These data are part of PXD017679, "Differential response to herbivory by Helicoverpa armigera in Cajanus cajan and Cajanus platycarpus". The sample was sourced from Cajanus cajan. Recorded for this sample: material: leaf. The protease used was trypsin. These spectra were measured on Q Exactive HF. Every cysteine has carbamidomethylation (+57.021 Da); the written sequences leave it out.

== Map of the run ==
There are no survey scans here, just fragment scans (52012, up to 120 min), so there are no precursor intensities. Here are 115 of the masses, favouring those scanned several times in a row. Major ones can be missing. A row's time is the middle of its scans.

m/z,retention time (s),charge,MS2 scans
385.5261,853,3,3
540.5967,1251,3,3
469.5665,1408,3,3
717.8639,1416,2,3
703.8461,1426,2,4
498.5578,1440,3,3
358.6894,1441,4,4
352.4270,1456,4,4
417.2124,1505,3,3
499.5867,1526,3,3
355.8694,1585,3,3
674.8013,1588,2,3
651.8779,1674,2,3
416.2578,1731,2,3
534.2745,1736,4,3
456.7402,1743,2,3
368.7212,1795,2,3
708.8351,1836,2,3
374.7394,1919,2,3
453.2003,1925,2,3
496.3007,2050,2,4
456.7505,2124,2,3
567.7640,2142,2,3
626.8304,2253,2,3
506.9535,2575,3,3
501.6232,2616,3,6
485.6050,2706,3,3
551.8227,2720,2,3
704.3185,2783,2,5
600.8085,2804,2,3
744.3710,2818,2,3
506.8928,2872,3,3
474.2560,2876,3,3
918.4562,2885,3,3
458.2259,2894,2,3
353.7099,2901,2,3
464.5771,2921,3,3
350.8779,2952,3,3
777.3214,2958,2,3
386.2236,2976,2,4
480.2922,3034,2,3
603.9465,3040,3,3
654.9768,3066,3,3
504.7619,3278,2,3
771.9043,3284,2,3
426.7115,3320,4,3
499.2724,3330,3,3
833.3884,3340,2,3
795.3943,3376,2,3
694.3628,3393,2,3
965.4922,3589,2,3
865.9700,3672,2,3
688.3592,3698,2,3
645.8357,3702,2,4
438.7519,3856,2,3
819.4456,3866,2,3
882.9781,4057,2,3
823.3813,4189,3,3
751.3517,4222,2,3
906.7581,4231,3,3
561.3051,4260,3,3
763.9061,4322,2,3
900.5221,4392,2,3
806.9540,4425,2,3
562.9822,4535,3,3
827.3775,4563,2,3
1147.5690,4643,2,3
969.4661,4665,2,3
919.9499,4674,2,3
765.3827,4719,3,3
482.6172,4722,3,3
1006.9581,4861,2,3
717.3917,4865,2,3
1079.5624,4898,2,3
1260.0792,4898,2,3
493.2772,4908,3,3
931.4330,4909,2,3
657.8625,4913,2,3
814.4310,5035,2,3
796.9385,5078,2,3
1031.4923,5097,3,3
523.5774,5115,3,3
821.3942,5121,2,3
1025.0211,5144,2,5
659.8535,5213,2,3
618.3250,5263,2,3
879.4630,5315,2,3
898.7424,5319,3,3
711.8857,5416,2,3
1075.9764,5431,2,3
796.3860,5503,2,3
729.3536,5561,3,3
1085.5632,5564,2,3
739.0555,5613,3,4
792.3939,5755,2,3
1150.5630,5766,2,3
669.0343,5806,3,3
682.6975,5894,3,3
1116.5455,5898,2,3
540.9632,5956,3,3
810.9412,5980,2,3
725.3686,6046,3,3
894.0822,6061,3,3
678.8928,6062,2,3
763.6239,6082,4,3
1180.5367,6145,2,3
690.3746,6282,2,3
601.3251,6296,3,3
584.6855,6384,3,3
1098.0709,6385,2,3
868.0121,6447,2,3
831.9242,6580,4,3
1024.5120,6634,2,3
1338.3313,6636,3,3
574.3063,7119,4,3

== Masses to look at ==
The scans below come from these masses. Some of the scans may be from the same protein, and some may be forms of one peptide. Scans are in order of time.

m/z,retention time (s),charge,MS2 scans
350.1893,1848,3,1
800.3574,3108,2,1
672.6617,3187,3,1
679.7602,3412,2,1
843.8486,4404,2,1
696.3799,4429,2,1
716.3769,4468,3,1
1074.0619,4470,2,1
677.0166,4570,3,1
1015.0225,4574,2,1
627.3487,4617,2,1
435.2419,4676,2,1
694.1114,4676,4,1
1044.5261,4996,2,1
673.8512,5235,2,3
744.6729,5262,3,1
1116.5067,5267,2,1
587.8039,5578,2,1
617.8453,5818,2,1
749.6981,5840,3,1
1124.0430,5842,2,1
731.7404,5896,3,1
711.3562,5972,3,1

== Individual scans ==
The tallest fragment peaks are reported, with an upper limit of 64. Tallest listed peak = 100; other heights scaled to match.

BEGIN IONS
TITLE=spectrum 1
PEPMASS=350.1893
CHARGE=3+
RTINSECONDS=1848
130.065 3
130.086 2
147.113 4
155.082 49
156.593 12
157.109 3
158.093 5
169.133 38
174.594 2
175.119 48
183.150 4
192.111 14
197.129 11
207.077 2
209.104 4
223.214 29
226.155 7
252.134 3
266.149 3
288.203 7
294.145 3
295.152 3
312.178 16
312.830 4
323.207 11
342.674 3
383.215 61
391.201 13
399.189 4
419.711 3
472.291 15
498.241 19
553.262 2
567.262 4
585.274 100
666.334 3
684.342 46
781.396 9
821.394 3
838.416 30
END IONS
Peak assignments:
| m/z | ion |
|---|---|
| 175.119 | y1 +R |
| 312.178 | y2 +H |
| 156.593 | y2 2+ |
| 383.215 | y3 +A |
| 192.111 | y3 2+ |
| 498.241 | y4 +D |
| 585.274 | y5 +S |
| 684.342 | y6 +V |
| 342.674 | y6 2+ |
| 781.396 | y7 +P |
| 391.201 | y7 2+ |
| 838.416 | y8 +G |
| 419.711 | y8 2+ |
| 157.109 | y1-H2O |
| 158.093 | y1-NH3 |
| 295.152 | y2-NH3 |
| 567.262 | y5-H2O |
| 821.394 | y8-NH3 |
| 183.150 | a2 |
| 155.082 | int(PG) |
| 169.133 | int(PV-CO) |
| 197.129 | int(PV) |
| 209.104 | int(AH) |
| 252.134 | int(PGP) |
| 399.189 | int(PVSD) |
| 553.262 | int(PGPVSD) |
Best candidate: IPGPVSDAHR 99%
Protein: Dolichyl-diphosphooligosaccharide--protein glycosyltransferase subunit 2 (KK1_041304, A0A151R4S8)

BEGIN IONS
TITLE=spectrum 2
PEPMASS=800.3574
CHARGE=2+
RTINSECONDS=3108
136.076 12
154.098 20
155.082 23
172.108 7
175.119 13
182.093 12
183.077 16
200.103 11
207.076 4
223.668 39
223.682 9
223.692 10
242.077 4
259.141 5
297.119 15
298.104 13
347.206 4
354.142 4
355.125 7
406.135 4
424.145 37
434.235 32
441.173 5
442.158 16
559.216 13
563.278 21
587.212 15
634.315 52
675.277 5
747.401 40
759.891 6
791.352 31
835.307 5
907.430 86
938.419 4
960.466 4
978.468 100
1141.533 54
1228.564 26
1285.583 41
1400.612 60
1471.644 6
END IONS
Peak assignments:
| m/z | ion |
|---|---|
| 175.119 | y1 +R |
| 347.206 | y3 +AT |
| 434.235 | y4 +S |
| 563.278 | y5 +E |
| 634.315 | y6 +A |
| 747.401 | y7 +I |
| 907.430 | y8 +C |
| 978.468 | y9 +A |
| 1141.533 | y10 +Y |
| 1228.564 | y11 +S |
| 1285.583 | y12 +G |
| 1400.612 | y13 +D |
| 1471.644 | y14 +A |
| 200.103 | b2 +QA |
| 259.141 | y2-NH3 |
| 182.093 | b2-H2O |
| 183.077 | b2-NH3 |
| 297.119 | b3-H2O |
| 298.104 | b3-NH3 |
| 354.142 | b4-H2O |
| 355.125 | b4-NH3 |
| 441.173 | b5-H2O |
| 442.158 | b5-NH3 |
| 675.277 | b7-H2O |
| 835.307 | b8-H2O |
| 172.108 | a2 |
| 791.352 | prec-H2O 2+ |
| 136.076 | immonium Y |
Best candidate: QADGSYACIAESATR 99%
Protein: DUF1995 domain-containing protein (KK1_000066, A0A151SGE8)

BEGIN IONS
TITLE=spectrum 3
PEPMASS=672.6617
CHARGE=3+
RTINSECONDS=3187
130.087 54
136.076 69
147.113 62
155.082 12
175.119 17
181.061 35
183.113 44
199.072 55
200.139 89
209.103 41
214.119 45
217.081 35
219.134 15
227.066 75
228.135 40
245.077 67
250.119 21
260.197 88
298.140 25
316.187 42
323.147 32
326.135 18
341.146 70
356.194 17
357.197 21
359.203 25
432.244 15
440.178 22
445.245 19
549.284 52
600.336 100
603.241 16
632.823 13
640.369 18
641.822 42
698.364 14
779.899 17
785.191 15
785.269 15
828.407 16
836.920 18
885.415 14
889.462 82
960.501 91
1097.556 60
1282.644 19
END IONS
Peak assignments:
| m/z | ion |
|---|---|
| 147.113 | y1 +K |
| 260.197 | y2 +L |
| 432.244 | y4 +GD |
| 600.336 | y6 +PA |
| 889.462 | y9 +TST |
| 960.501 | y10 +A |
| 1097.556 | y11 +H |
| 549.284 | y11 2+ |
| 1282.644 | y13 +NA |
| 641.822 | y13 2+ |
| 698.364 | y14 2+ +I |
| 779.899 | y15 2+ +Y |
| 836.920 | y16 2+ +N |
| 245.077 | b2 +ED |
| 130.087 | y1-NH3 |
| 632.823 | y13-H2O 2+ |
| 828.407 | y16-NH3 2+ |
| 227.066 | b2-H2O |
| 326.135 | b3-H2O |
| 440.178 | b4-H2O |
| 603.241 | b5-H2O |
| 217.081 | a2 |
| 200.139 | int(IN-CO) |
| 209.103 | int(AH) |
| 214.119 | int(VN) |
| 228.135 | int(IN) |
| 323.147 | int(NAH) |
| 341.146 | int(PAGD) |
| 136.076 | immonium Y |
Best candidate: EDVNYINAHATSTPAGDLK 99%
Protein: 3-oxoacyl-[acyl-carrier-protein] synthase (KK1_004091, A0A151SST6)

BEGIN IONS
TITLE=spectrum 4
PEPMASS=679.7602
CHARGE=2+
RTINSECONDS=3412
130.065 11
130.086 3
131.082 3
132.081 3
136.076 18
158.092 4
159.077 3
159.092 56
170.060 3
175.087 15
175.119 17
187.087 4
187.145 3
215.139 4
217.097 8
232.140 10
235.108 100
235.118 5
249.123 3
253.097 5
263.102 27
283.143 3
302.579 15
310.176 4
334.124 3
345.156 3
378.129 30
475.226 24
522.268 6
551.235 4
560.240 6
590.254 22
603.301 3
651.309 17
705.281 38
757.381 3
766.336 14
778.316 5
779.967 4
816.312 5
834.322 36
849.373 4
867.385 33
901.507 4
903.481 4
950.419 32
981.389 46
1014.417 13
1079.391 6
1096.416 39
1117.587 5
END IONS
Peak assignments:
| m/z | ion |
|---|---|
| 175.119 | y1 +R |
| 232.140 | y2 +G |
| 475.226 | y4 +NE |
| 590.254 | y5 +D |
| 705.281 | y6 +D |
| 834.322 | y7 +E |
| 981.389 | y8 +F |
| 1096.416 | y9 +D |
| 263.102 | b2 +DF |
| 378.129 | b3 +D |
| 158.092 | y1-NH3 |
| 816.312 | y7-H2O |
| 1079.391 | y9-NH3 |
| 235.108 | a2 |
Best candidate: DFDFEDDNEGR 99%
Protein: DUF1995 domain-containing protein (KK1_000066, A0A151SGE8)

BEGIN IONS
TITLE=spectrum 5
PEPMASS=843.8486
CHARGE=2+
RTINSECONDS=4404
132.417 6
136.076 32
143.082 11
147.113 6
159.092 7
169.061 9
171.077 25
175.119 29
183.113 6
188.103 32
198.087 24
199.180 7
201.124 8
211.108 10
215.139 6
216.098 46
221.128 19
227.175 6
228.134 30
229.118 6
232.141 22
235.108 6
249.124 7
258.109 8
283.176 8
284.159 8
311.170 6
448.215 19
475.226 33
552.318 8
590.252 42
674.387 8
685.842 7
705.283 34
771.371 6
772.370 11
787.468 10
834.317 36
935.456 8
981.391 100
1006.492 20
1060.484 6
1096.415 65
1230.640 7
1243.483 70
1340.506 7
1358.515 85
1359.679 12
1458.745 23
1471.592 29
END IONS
Relative to scan 4, this peptide measures about 328.18 Da heavier. The peaks in common include that scan's y1, y2, y4, y5, y6, y7, y8 and y9.
Peak assignments:
| m/z | ion |
|---|---|
| 175.119 | y1 +R |
| 232.141 | y2 +G |
| 475.226 | y4 +NE |
| 590.252 | y5 +D |
| 705.283 | y6 +D |
| 834.317 | y7 +E |
| 981.391 | y8 +F |
| 1096.415 | y9 +D |
| 1243.483 | y10 +F |
| 1358.515 | y11 +D |
| 1471.592 | y12 +L |
| 216.098 | b2 +NT |
| 1340.506 | y11-H2O |
| 198.087 | b2-H2O |
| 311.170 | b3-H2O |
| 188.103 | a2 |
| 201.124 | int(LD-CO) |
| 215.139 | int(TL) |
| 229.118 | int(LD) |
Best candidate: NTLDFDFEDDNEGR 99%
Protein: DUF1995 domain-containing protein (KK1_000066, A0A151SGE8)

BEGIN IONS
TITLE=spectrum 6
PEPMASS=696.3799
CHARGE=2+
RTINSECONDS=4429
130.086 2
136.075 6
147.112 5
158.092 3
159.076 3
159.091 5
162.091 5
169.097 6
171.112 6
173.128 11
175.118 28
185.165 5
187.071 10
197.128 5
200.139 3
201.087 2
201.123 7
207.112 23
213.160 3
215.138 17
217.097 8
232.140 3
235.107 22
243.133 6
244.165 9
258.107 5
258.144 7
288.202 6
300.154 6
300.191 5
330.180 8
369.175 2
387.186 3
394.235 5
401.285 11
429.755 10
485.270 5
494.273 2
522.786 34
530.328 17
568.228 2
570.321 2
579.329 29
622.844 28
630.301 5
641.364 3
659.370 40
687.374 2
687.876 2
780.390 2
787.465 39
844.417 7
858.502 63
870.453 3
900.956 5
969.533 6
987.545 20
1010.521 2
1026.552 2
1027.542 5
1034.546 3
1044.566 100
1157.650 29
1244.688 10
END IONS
Peak assignments:
| m/z | ion |
|---|---|
| 175.118 | y1 +R |
| 288.202 | y2 +L |
| 401.285 | y3 +L |
| 530.328 | y4 +E |
| 659.370 | y5 +E |
| 787.465 | y6 +K |
| 394.235 | y6 2+ |
| 858.502 | y7 +A |
| 429.755 | y7 2+ |
| 987.545 | y8 +E |
| 494.273 | y8 2+ |
| 1044.566 | y9 +G |
| 522.786 | y9 2+ |
| 1157.650 | y10 +L |
| 579.329 | y10 2+ |
| 1244.688 | y11 +S |
| 622.844 | y11 2+ |
| 235.107 | b2 +FS |
| 158.092 | y1-NH3 |
| 641.364 | y5-H2O |
| 969.533 | y8-H2O |
| 485.270 | y8-H2O 2+ |
| 1026.552 | y9-H2O |
| 1027.542 | y9-NH3 |
| 570.321 | y10-H2O 2+ |
| 217.097 | b2-H2O |
| 330.180 | b3-H2O |
| 844.417 | b8-H2O |
| 207.112 | a2 |
| 687.374 | prec-H2O 2+ |
| 159.076 | int(GE-CO) |
| 171.112 | int(LG) |
| 173.128 | int(SL-CO) |
| 187.071 | int(GE) |
| 200.139 | int(AK) |
| 201.087 | int(EA) |
| 201.123 | int(SL) |
| 215.138 | int(EL-CO) |
| 243.133 | int(EL) |
| 258.107 | int(GEA) |
| 258.144 | int(KE) |
| 300.154 | int(LGE) |
| 369.175 | int(KEE-H2O) |
| 387.186 | int(KEE) |
| 687.876 | prec-H2O 2+ isotope |
Best candidate: FSLGEAKEELLR 99%
Protein: DUF1995 domain-containing protein (KK1_000066, A0A151SGE8)

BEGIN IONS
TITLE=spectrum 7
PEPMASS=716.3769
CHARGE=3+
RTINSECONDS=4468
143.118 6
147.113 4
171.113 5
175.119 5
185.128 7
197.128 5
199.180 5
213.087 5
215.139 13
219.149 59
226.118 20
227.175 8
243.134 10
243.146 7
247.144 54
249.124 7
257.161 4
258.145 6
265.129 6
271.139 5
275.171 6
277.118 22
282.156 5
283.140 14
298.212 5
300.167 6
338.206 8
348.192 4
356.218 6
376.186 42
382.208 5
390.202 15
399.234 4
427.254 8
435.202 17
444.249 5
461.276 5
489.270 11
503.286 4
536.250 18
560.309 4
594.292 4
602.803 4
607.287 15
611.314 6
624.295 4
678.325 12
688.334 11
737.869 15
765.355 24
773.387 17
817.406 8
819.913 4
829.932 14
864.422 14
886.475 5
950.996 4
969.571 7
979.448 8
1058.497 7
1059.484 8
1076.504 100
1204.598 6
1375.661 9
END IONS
Peak assignments:
| m/z | ion |
|---|---|
| 147.113 | y1 +K |
| 275.171 | y2 +Q |
| 435.202 | y3 +C |
| 536.250 | y4 +T |
| 607.287 | y5 +A |
| 678.325 | y6 +A |
| 765.355 | y7 +S |
| 864.422 | y8 +V |
| 979.448 | y9 +D |
| 1076.504 | y10 +P |
| 1204.598 | y11 +K |
| 602.803 | y11 2+ |
| 1375.661 | y13 +GN |
| 688.334 | y13 2+ |
| 737.869 | y14 2+ +V |
| 773.387 | y15 2+ +A |
| 829.932 | y16 2+ +L |
| 886.475 | y17 2+ +I |
| 950.996 | y18 2+ +E |
| 247.144 | b2 +VF |
| 376.186 | b3 +E |
| 489.270 | b4 +I |
| 257.161 | y2-H2O |
| 258.145 | y2-NH3 |
| 1058.497 | y10-H2O |
| 1059.484 | y10-NH3 |
| 594.292 | y11-NH3 2+ |
| 219.149 | a2 |
| 348.192 | a3 |
| 461.276 | a4 |
| 143.118 | int(AV-CO) |
| 171.113 | int(AV) |
| 185.128 | int(LA) |
| 199.180 | int(IL-CO) |
| 213.087 | int(PD) |
| 215.139 | int(EI-CO) |
| 227.175 | int(IL) |
| 243.134 | int(EI) |
| 243.146 | int(NK) |
| 249.124 | int(FE-CO) |
| 271.139 | int(VGN) |
| 277.118 | int(FE) |
| 298.212 | int(ILA) |
| 300.167 | int(GNK) |
| 338.206 | int(EIL-H2O) |
| 356.218 | int(EIL) |
| 390.202 | int(FEI) |
| 399.234 | int(VGNK) |
| 427.254 | int(EILA) |
| 503.286 | int(FEIL) |
Best candidate: VFEILAVGNKPDVSAATCQK 99%
Protein: Dolichyl-diphosphooligosaccharide--protein glycosyltransferase subunit 2 (KK1_041304, A0A151R4S8)

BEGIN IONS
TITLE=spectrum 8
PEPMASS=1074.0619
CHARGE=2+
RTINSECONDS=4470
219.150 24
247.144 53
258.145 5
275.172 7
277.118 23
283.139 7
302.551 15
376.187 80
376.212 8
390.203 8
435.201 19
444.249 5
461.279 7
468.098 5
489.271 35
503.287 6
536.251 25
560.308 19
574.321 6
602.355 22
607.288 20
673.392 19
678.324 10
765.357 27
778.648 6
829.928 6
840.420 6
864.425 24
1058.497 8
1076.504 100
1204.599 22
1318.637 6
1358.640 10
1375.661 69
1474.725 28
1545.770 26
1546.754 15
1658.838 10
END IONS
Same neutral mass as scan 7, in a different charge state and at about the same time. The peaks in common include that scan's y5, y6, y7, y8, y10, y11, y13 and y16 2+.
Peak assignments:
| m/z | ion |
|---|---|
| 275.172 | y2 +QK |
| 435.201 | y3 +C |
| 536.251 | y4 +T |
| 607.288 | y5 +A |
| 678.324 | y6 +A |
| 765.357 | y7 +S |
| 864.425 | y8 +V |
| 1076.504 | y10 +PD |
| 1204.599 | y11 +K |
| 1318.637 | y12 +N |
| 1375.661 | y13 +G |
| 1474.725 | y14 +V |
| 1545.770 | y15 +A |
| 829.928 | y16 2+ +L |
| 247.144 | b2 +VF |
| 376.187 | b3 +E |
| 489.271 | b4 +I |
| 602.355 | b5 +L |
| 673.392 | b6 +A |
| 258.145 | y2-NH3 |
| 1058.497 | y10-H2O |
| 1358.640 | y13-NH3 |
| 219.150 | a2 |
| 461.279 | a4 |
| 277.118 | int(FE) |
| 390.203 | int(FEI) |
| 503.287 | int(FEIL) |
Best candidate: VFEILAVGNKPDVSAATCQK 99%
Protein: Dolichyl-diphosphooligosaccharide--protein glycosyltransferase subunit 2 (KK1_041304, A0A151R4S8)

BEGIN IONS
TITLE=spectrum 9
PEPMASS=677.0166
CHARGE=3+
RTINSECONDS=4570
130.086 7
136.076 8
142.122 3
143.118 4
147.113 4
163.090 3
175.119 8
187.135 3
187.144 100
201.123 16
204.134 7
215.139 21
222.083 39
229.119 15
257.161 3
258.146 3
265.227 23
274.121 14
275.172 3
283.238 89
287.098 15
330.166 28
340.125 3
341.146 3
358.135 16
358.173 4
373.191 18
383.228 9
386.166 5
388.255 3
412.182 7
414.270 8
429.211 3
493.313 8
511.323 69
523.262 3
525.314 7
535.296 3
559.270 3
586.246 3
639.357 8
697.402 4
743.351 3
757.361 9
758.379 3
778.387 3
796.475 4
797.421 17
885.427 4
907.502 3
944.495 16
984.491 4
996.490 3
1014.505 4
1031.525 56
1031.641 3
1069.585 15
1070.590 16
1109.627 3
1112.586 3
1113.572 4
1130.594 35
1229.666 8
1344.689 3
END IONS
Peak assignments:
| m/z | ion |
|---|---|
| 147.113 | y1 +K |
| 275.172 | y2 +Q |
| 388.255 | y3 +L |
| 525.314 | y4 +H |
| 639.357 | y5 +N |
| 797.421 | y7 +SA |
| 944.495 | y8 +F |
| 1031.525 | y9 +S |
| 1130.594 | y10 +V |
| 1229.666 | y11 +V |
| 1344.689 | y12 +D |
| 758.379 | y14 2+ +GN |
| 215.139 | b2 +TL |
| 330.166 | b3 +D |
| 130.086 | y1-NH3 |
| 257.161 | y2-H2O |
| 258.146 | y2-NH3 |
| 1014.505 | y9-NH3 |
| 1112.586 | y10-H2O |
| 1113.572 | y10-NH3 |
| 187.144 | a2 |
| 201.123 | int(LD-CO) |
| 229.119 | int(LD) |
| 287.098 | int(GND) |
| 358.135 | int(AGND) |
| 386.166 | int(GNDV) |
Best candidate: TLDLAGNDVVSFSANHLQK 99%
Protein: Dolichyl-diphosphooligosaccharide--protein glycosyltransferase subunit 2 (KK1_041304, A0A151R4S8)

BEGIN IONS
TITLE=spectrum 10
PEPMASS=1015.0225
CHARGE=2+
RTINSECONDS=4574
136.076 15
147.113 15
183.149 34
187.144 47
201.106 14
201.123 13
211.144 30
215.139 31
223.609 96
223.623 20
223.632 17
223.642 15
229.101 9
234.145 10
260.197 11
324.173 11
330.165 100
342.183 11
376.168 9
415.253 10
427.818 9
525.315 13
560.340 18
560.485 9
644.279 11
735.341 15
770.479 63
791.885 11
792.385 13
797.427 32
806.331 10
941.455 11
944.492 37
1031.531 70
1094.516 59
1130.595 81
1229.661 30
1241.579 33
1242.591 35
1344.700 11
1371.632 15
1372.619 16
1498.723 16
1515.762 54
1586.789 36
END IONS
Same neutral mass as scan 9, at another charge and at about the same time. The peaks in common include that scan's y1, y4, y7, y8, y9, y10, y11 and y12.
Peak assignments:
| m/z | ion |
|---|---|
| 147.113 | y1 +K |
| 525.315 | y4 +HLQ |
| 797.427 | y7 +SAN |
| 944.492 | y8 +F |
| 1031.531 | y9 +S |
| 1130.595 | y10 +V |
| 1229.661 | y11 +V |
| 1344.700 | y12 +D |
| 1515.762 | y14 +GN |
| 1586.789 | y15 +A |
| 215.139 | b2 +TL |
| 330.165 | b3 +D |
| 1498.723 | y14-NH3 |
| 187.144 | a2 |
Best candidate: TLDLAGNDVVSFSANHLQK 98%
Protein: Dolichyl-diphosphooligosaccharide--protein glycosyltransferase subunit 2 (KK1_041304, A0A151R4S8)

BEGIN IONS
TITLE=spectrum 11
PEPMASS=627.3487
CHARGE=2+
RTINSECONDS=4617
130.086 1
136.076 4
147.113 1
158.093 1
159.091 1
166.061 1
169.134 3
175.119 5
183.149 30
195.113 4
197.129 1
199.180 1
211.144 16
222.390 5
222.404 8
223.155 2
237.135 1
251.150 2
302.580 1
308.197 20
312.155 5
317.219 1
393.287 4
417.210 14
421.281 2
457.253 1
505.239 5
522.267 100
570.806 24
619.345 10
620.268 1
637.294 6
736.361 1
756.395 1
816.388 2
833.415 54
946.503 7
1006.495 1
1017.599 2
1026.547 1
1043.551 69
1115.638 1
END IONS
Peak assignments:
| m/z | ion |
|---|---|
| 175.119 | y1 +R |
| 522.267 | y4 +PYS |
| 637.294 | y5 +D |
| 736.361 | y6 +V |
| 833.415 | y7 +P |
| 417.210 | y7 2+ |
| 946.503 | y8 +L |
| 1043.551 | y9 +P |
| 570.806 | y10 2+ +P |
| 211.144 | b2 +LP |
| 308.197 | b3 +P |
| 421.281 | b4 +L |
| 158.093 | y1-NH3 |
| 505.239 | y4-NH3 |
| 620.268 | y5-NH3 |
| 816.388 | y7-NH3 |
| 183.149 | a2 |
| 393.287 | a4 |
| 169.134 | int(PV-CO) |
| 195.113 | int(PP) |
| 197.129 | int(PV) |
| 312.155 | int(PVD) |
| 619.345 | int(PPLPVD) |
| 136.076 | immonium Y |
Best candidate: LPPLPVDPYSR 99%
Protein: Dolichyl-diphosphooligosaccharide--protein glycosyltransferase subunit 2 (KK1_041304, A0A151R4S8)

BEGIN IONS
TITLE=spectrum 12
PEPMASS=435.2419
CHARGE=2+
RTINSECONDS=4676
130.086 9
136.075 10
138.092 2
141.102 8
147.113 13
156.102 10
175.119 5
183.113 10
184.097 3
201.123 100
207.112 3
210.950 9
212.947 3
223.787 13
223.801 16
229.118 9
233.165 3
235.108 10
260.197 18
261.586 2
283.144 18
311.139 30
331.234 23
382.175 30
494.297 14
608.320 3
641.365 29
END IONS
Peak assignments:
| m/z | ion |
|---|---|
| 147.113 | y1 +K |
| 260.197 | y2 +L |
| 331.234 | y3 +A |
| 494.297 | y4 +Y |
| 641.365 | y5 +F |
| 229.118 | b2 +DL |
| 130.086 | y1-NH3 |
| 201.123 | a2 |
| 207.112 | int(YA-CO) |
| 235.108 | int(YA) |
| 283.144 | int(FY-CO) |
| 311.139 | int(FY) |
| 382.175 | int(FYA) |
| 136.075 | immonium Y |
Best candidate: DLFYALK 99%
Protein: Dolichyl-diphosphooligosaccharide--protein glycosyltransferase subunit 2 (KK1_041304, A0A151R4S8)

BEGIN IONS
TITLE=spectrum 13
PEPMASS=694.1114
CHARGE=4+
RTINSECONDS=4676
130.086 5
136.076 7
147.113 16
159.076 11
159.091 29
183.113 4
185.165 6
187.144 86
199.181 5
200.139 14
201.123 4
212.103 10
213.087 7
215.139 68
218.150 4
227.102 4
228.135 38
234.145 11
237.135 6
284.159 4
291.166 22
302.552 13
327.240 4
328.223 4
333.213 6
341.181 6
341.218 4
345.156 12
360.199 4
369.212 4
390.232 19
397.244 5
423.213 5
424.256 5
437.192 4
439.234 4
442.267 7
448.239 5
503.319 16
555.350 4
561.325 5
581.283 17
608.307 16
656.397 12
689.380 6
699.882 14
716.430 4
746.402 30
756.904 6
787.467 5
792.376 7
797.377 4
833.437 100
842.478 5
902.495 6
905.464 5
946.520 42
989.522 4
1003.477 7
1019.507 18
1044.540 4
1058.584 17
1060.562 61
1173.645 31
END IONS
Peak assignments:
| m/z | ion |
|---|---|
| 147.113 | y1 +K |
| 234.145 | y2 +S |
| 291.166 | y3 +G |
| 390.232 | y4 +V |
| 503.319 | y5 +L |
| 716.430 | y7 +NV |
| 787.467 | y8 +A |
| 902.495 | y9 +D |
| 1058.584 | y11 +GV |
| 699.882 | y14 2+ +PDK |
| 756.904 | y15 2+ +N |
| 159.076 | b2 +TG |
| 345.156 | b3 +W |
| 581.283 | b5 +VH |
| 792.376 | b7 +PN |
| 905.464 | b8 +I |
| 1019.507 | b9 +N |
| 130.086 | y1-NH3 |
| 341.181 | int(PDK) |
| 341.218 | int(INL) |
| 423.213 | int(WVH) |
| 159.091 | immonium W |
Best candidate: TGWVHPNINLENPDKGVDANVLVGSK 99%
Protein: 3-oxoacyl-[acyl-carrier-protein] synthase (KK1_004091, A0A151SST6)
Probably mixed in: TLLNISGQLDSVK/2 at m/z 694.39, with b2 215.139, b3 328.223, y3 333.213, b4 442.267, y4 448.239, b5 555.350, y5 561.325, y6 689.380, y7 746.402, y8 833.437, y9 946.520, y10 1060.562, y11 1173.645

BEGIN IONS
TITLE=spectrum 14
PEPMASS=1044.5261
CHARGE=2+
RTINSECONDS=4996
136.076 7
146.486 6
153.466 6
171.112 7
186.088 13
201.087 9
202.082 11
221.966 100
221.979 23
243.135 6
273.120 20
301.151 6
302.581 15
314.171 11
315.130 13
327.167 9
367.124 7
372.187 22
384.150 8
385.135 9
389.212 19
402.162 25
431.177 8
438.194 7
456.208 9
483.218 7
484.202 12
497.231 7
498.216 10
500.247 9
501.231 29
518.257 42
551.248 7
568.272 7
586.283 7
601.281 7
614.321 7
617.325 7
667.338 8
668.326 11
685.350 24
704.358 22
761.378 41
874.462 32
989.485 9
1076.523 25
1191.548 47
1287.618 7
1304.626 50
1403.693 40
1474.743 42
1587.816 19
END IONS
Peak assignments: -
Best candidate: no peptide assigned

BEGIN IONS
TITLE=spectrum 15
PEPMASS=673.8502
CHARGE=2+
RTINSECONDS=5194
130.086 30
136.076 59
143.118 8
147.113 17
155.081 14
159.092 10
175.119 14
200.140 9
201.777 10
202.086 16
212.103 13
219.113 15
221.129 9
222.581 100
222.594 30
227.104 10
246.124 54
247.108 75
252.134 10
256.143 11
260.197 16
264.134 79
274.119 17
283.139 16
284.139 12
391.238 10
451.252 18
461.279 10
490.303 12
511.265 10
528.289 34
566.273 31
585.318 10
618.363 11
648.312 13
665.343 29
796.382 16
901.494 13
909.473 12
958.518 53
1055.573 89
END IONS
Peak assignments:
| m/z | ion |
|---|---|
| 147.113 | y1 +K |
| 260.197 | y2 +L |
| 391.238 | y3 +M |
| 490.303 | y4 +V |
| 618.363 | y5 +Q |
| 901.494 | y7 +PW |
| 451.252 | y7 2+ |
| 958.518 | y8 +G |
| 1055.573 | y9 +P |
| 528.289 | y9 2+ |
| 130.086 | y1-NH3 |
| 274.119 | b2-H2O |
| 264.134 | a2 |
| 665.343 | prec-NH3 2+ |
| 155.081 | int(PG) |
| 252.134 | int(PGP) |
| 256.143 | int(PW-CO) |
| 284.139 | int(PW) |
| 511.265 | int(PWQV) |
| 566.273 | int(PGPWQ) |
| 136.076 | immonium Y |
| 159.092 | immonium W |
Best candidate: QYPGPWQVMLK 99%
Protein: DUF1995 domain-containing protein (KK1_000066, A0A151SGE8)

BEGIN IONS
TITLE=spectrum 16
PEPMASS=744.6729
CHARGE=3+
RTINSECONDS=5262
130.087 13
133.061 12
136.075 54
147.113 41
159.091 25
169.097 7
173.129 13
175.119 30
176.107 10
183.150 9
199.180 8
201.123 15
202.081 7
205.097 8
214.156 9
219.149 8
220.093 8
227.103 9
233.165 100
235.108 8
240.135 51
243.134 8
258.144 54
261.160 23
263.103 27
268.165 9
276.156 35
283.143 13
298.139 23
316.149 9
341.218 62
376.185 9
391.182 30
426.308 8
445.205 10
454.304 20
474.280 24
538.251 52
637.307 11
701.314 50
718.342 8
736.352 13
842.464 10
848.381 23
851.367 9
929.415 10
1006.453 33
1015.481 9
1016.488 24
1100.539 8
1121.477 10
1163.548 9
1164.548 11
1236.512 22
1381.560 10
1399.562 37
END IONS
Peak assignments:
| m/z | ion |
|---|---|
| 147.113 | y1 +K |
| 276.156 | y2 +E |
| 391.182 | y3 +D |
| 538.251 | y4 +F |
| 701.314 | y5 +Y |
| 848.381 | y6 +F |
| 1006.453 | y8 +GT |
| 1121.477 | y9 +D |
| 1236.512 | y10 +D |
| 1399.562 | y11 +Y |
| 261.160 | b2 +LF |
| 376.185 | b3 +D |
| 130.087 | y1-NH3 |
| 258.144 | y2-H2O |
| 1381.560 | y11-H2O |
| 445.205 | b4-H2O |
| 233.165 | a2 |
| 173.129 | int(SI-CO) |
| 201.123 | int(SI) |
| 235.108 | int(FD-CO) |
| 243.134 | int(IE) |
| 263.103 | int(FD) |
| 298.139 | int(DSI-H2O) |
| 316.149 | int(DSI) |
| 136.075 | immonium Y |
Best candidate: LFDSIEKYDDGTFYFDEK 99%
Protein: Dolichyl-diphosphooligosaccharide--protein glycosyltransferase subunit 2 (KK1_041304, A0A151R4S8)

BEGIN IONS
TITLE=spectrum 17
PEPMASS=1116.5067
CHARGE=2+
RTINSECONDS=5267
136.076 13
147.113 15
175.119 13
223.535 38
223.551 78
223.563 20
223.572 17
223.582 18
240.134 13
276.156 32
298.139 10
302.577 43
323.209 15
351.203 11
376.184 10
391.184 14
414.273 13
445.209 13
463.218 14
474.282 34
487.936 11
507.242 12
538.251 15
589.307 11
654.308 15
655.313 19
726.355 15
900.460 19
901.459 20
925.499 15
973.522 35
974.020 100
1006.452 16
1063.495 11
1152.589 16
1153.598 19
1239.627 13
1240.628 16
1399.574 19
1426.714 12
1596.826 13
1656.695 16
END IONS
Same neutral mass as scan 16, in a different charge state and at about the same time. Recurring here: that scan's b3, y1, y2, y3, y4, y8 and y11.
Peak assignments:
| m/z | ion |
|---|---|
| 147.113 | y1 +K |
| 276.156 | y2 +E |
| 391.184 | y3 +D |
| 538.251 | y4 +F |
| 1006.452 | y8 |
| 1399.574 | y11 +YDD |
| 1656.695 | y13 +EK |
| 376.184 | b3 +LFD |
| 463.218 | b4 +S |
| 445.209 | b4-H2O |
| 136.076 | immonium Y |
Best candidate: LFDSIEKYDDGTFYFDEK 99%
Protein: Dolichyl-diphosphooligosaccharide--protein glycosyltransferase subunit 2 (KK1_041304, A0A151R4S8)

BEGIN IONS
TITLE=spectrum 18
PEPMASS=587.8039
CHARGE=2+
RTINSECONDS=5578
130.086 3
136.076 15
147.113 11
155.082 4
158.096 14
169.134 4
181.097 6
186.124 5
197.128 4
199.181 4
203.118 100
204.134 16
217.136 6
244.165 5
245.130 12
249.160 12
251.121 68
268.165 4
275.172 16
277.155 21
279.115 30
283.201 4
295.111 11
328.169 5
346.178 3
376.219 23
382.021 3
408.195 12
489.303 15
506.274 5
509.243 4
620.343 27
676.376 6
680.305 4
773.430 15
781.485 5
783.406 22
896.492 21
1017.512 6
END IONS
Peak assignments:
| m/z | ion |
|---|---|
| 147.113 | y1 +K |
| 204.134 | y2 +G |
| 275.172 | y3 +A |
| 376.219 | y4 +T |
| 489.303 | y5 +L |
| 620.343 | y6 +M |
| 783.406 | y7 +Y |
| 896.492 | y8 +L |
| 279.115 | b2 +FM |
| 130.086 | y1-NH3 |
| 186.124 | y2-H2O |
| 251.121 | a2 |
| 217.136 | int(ML-CO) |
| 245.130 | int(ML) |
| 249.160 | int(LY-CO) |
| 277.155 | int(LY) |
| 295.111 | int(YM) |
| 328.169 | int(MLT-H2O) |
| 346.178 | int(MLT) |
| 408.195 | int(MLY) |
| 509.243 | int(YMLT) |
| 136.076 | immonium Y |
Best candidate: FMLYMLTAGK 99%
Protein: 3-oxoacyl-[acyl-carrier-protein] synthase (KK1_004091, A0A151SST6)

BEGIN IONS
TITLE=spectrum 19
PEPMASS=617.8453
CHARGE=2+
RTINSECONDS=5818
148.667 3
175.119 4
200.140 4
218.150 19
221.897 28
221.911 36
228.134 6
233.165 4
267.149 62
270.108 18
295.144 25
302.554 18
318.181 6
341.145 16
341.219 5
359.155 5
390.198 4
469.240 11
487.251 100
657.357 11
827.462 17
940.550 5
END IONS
Peak assignments:
| m/z | ion |
|---|---|
| 218.150 | y2 +AK |
| 390.198 | y4 +GD |
| 487.251 | y5 +P |
| 657.357 | y7 +GI |
| 827.462 | y9 +GI |
| 940.550 | y10 +L |
| 295.144 | b2 +FF |
| 200.140 | y2-H2O |
| 469.240 | y5-H2O |
| 267.149 | a2 |
| 228.134 | int(GIG) |
| 270.108 | int(PGD) |
| 318.181 | int(FLG) |
| 341.145 | int(PGDA) |
| 341.219 | int(LGIG) |
Best candidate: FFLGIGIPGDAK 99%
Protein: Dolichyl-diphosphooligosaccharide--protein glycosyltransferase subunit 2 (KK1_041304, A0A151R4S8)

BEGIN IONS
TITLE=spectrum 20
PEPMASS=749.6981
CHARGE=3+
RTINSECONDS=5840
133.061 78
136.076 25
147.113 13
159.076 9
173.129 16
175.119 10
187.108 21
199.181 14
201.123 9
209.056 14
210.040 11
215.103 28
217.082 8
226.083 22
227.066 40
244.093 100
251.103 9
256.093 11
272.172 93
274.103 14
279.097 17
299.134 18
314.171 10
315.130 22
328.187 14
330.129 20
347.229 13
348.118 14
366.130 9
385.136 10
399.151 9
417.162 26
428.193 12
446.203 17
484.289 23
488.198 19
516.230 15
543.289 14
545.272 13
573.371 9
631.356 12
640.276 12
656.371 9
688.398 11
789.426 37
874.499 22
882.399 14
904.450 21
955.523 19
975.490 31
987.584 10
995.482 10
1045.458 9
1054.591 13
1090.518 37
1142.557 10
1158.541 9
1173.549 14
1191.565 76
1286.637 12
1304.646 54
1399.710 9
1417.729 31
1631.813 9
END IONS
Peak assignments:
| m/z | ion |
|---|---|
| 147.113 | y1 +K |
| 347.229 | y3 +SI |
| 484.289 | y4 +H |
| 631.356 | y5 +F |
| 789.426 | y7 +GT |
| 904.450 | y8 +D |
| 975.490 | y9 +A |
| 1090.518 | y10 +D |
| 1191.565 | y11 +T |
| 1304.646 | y12 +L |
| 1417.729 | y13 +L |
| 1631.813 | y15 +DV |
| 244.093 | b2 +DQ |
| 315.130 | b3 +A |
| 1173.549 | y11-H2O |
| 1286.637 | y12-H2O |
| 1399.710 | y13-H2O |
| 226.083 | b2-H2O |
| 227.066 | b2-NH3 |
| 385.136 | b4-NH3 |
| 159.076 | int(AS) |
| 173.129 | int(SI-CO) |
| 187.108 | int(DV-CO) |
| 201.123 | int(SI) |
| 215.103 | int(DV) |
| 217.082 | int(TD) |
| 256.093 | int(ASD-H2O) |
| 274.103 | int(ASD) |
| 314.171 | int(VDV) |
| 328.187 | int(DVL) |
| 330.129 | int(DVD) |
| 417.162 | int(SDVD) |
Best candidate: DQASDVDVLLTDADGTFHSIK 99%
Protein: Dolichyl-diphosphooligosaccharide--protein glycosyltransferase subunit 2 (KK1_041304, A0A151R4S8)

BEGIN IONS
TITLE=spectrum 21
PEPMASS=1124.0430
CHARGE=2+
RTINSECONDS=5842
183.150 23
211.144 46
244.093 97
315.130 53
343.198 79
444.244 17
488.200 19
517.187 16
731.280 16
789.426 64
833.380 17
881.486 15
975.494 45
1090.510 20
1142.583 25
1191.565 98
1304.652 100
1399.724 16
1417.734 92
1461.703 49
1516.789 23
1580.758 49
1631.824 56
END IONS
Same neutral mass as scan 20, in a different charge state and at about the same time. Shared peaks include scan 20's b3, y7, y9, y10, y11, y12, y13 and y15.
Peak assignments:
| m/z | ion |
|---|---|
| 789.426 | y7 |
| 975.494 | y9 +AD |
| 1090.510 | y10 +D |
| 1191.565 | y11 +T |
| 1304.652 | y12 +L |
| 1417.734 | y13 +L |
| 1516.789 | y14 +V |
| 1631.824 | y15 +D |
| 244.093 | b2 +DQ |
| 315.130 | b3 +A |
| 517.187 | b5 +SD |
| 731.280 | b7 +VD |
| 1399.724 | y13-H2O |
Best candidate: DQASDVDVLLTDADGTFHSIK 99%
Protein: Dolichyl-diphosphooligosaccharide--protein glycosyltransferase subunit 2 (KK1_041304, A0A151R4S8)

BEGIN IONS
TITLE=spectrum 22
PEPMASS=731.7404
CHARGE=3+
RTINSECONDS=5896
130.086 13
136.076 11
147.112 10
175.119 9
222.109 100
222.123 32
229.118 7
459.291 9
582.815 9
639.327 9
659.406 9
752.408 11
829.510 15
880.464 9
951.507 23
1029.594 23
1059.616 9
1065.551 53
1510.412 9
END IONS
Peak assignments:
| m/z | ion |
|---|---|
| 147.112 | y1 +K |
| 459.291 | y4 +QAI |
| 659.406 | y6 +TV |
| 829.510 | y8 +VA |
| 1029.594 | y10 +EA |
| 639.327 | b6 |
| 752.408 | b7 +L |
| 880.464 | b9 +GA |
| 951.507 | b10 +A |
| 1065.551 | b12 +GG |
| 582.815 | b13 2+ +V |
| 130.086 | y1-NH3 |
| 229.118 | int(VE) |
Best candidate: SMIGHLLGAAGGVEAVATVQAIK 90%
Protein: 3-oxoacyl-[acyl-carrier-protein] synthase (KK1_004091, A0A151SST6)

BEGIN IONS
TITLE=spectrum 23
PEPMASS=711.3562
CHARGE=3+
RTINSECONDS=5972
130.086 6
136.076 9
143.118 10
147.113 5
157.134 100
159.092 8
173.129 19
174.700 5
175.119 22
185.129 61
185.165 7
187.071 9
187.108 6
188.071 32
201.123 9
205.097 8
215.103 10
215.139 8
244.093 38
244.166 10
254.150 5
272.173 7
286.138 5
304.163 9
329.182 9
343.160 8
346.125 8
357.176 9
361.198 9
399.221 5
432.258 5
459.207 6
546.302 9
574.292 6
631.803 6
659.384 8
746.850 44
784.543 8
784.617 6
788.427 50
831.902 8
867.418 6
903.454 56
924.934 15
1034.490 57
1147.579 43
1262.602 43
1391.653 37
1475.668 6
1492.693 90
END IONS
Peak assignments:
| m/z | ion |
|---|---|
| 175.119 | y1 +R |
| 304.163 | y2 +E |
| 432.258 | y3 +K |
| 546.302 | y4 +N |
| 659.384 | y5 +L |
| 788.427 | y6 +E |
| 903.454 | y7 +D |
| 1034.490 | y8 +M |
| 1147.579 | y9 +L |
| 574.292 | y9 2+ |
| 1262.602 | y10 +D |
| 631.803 | y10 2+ |
| 1391.653 | y11 +E |
| 1492.693 | y12 +T |
| 746.850 | y12 2+ |
| 831.902 | y14 2+ +GI |
| 867.418 | y15 2+ +A |
| 924.934 | y16 2+ +D |
| 185.129 | b2 +AL |
| 399.221 | b4 +VD |
| 1475.668 | y12-NH3 |
| 157.134 | a2 |
| 187.071 | int(DA) |
| 187.108 | int(VD-CO) |
| 215.103 | int(VD) |
| 215.139 | int(IT) |
| 244.093 | int(DAG) |
| 286.138 | int(VDA) |
| 343.160 | int(VDAG) |
| 346.125 | int(TED) |
| 357.176 | int(ELN) |
| 459.207 | int(ITED) |
Best candidate: ALVDAGITEDLMDELNKER 99%
Protein: 3-oxoacyl-[acyl-carrier-protein] synthase (KK1_004091, A0A151SST6)

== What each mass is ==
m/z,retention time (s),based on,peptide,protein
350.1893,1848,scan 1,IPGPVSDAHR,Dolichyl-diphosphooligosaccharide--protein glycosyltransferase subunit 2 (A0A151R4S8)
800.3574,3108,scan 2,QADGSYACIAESATR,DUF1995 domain-containing protein (A0A151SGE8)
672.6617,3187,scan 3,EDVNYINAHATSTPAGDLK,3-oxoacyl-[acyl-carrier-protein] synthase (A0A151SST6)
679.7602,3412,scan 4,DFDFEDDNEGR,DUF1995 domain-containing protein (A0A151SGE8)
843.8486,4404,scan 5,NTLDFDFEDDNEGR,DUF1995 domain-containing protein (A0A151SGE8)
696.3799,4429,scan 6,FSLGEAKEELLR,DUF1995 domain-containing protein (A0A151SGE8)
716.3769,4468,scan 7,VFEILAVGNKPDVSAATCQK,Dolichyl-diphosphooligosaccharide--protein glycosyltransferase subunit 2 (A0A151R4S8)
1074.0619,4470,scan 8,VFEILAVGNKPDVSAATCQK,Dolichyl-diphosphooligosaccharide--protein glycosyltransferase subunit 2 (A0A151R4S8)
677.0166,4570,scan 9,TLDLAGNDVVSFSANHLQK,Dolichyl-diphosphooligosaccharide--protein glycosyltransferase subunit 2 (A0A151R4S8)
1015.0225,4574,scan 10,TLDLAGNDVVSFSANHLQK,Dolichyl-diphosphooligosaccharide--protein glycosyltransferase subunit 2 (A0A151R4S8)
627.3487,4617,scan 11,LPPLPVDPYSR,Dolichyl-diphosphooligosaccharide--protein glycosyltransferase subunit 2 (A0A151R4S8)
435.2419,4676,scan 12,DLFYALK,Dolichyl-diphosphooligosaccharide--protein glycosyltransferase subunit 2 (A0A151R4S8)
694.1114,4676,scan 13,TGWVHPNINLENPDKGVDANVLVGSK,3-oxoacyl-[acyl-carrier-protein] synthase (A0A151SST6)
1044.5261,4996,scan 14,unlabelled,-
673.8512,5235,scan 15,QYPGPWQVMLK,DUF1995 domain-containing protein (A0A151SGE8)
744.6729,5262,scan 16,LFDSIEKYDDGTFYFDEK,Dolichyl-diphosphooligosaccharide--protein glycosyltransferase subunit 2 (A0A151R4S8)
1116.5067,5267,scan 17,LFDSIEKYDDGTFYFDEK,Dolichyl-diphosphooligosaccharide--protein glycosyltransferase subunit 2 (A0A151R4S8)
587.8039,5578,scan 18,FMLYMLTAGK,3-oxoacyl-[acyl-carrier-protein] synthase (A0A151SST6)
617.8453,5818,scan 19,FFLGIGIPGDAK,Dolichyl-diphosphooligosaccharide--protein glycosyltransferase subunit 2 (A0A151R4S8)
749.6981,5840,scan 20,DQASDVDVLLTDADGTFHSIK,Dolichyl-diphosphooligosaccharide--protein glycosyltransferase subunit 2 (A0A151R4S8)
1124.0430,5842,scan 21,DQASDVDVLLTDADGTFHSIK,Dolichyl-diphosphooligosaccharide--protein glycosyltransferase subunit 2 (A0A151R4S8)
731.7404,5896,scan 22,SMIGHLLGAAGGVEAVATVQAIK,3-oxoacyl-[acyl-carrier-protein] synthase (A0A151SST6)
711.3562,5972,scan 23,ALVDAGITEDLMDELNKER,3-oxoacyl-[acyl-carrier-protein] synthase (A0A151SST6)

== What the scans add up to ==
- Scans 1, 7, 8, 9, 10, 11, 12, 16, 17, 19, 20 and 21: 8 peptides of Dolichyl-diphosphooligosaccharide--protein glycosyltransferase subunit 2 (KK1_041304, A0A151R4S8). These scans cover residues 23-32, 55-74, 87-93, 139-159, 215-232, 277-288, 471-489 and 588-598 of its 717 residues.
- Scans 2, 4, 5, 6 and 15: 5 peptides of DUF1995 domain-containing protein (KK1_000066, A0A151SGE8). These scans cover residues 186-199 and 298-335 of its 358 residues.
- Scans 3, 13, 18, 22 and 23: 5 peptides of 3-oxoacyl-[acyl-carrier-protein] synthase (KK1_004091, A0A151SST6). These scans cover residues 92-101, 103-121, 316-334 and 356-404 of its 433 residues.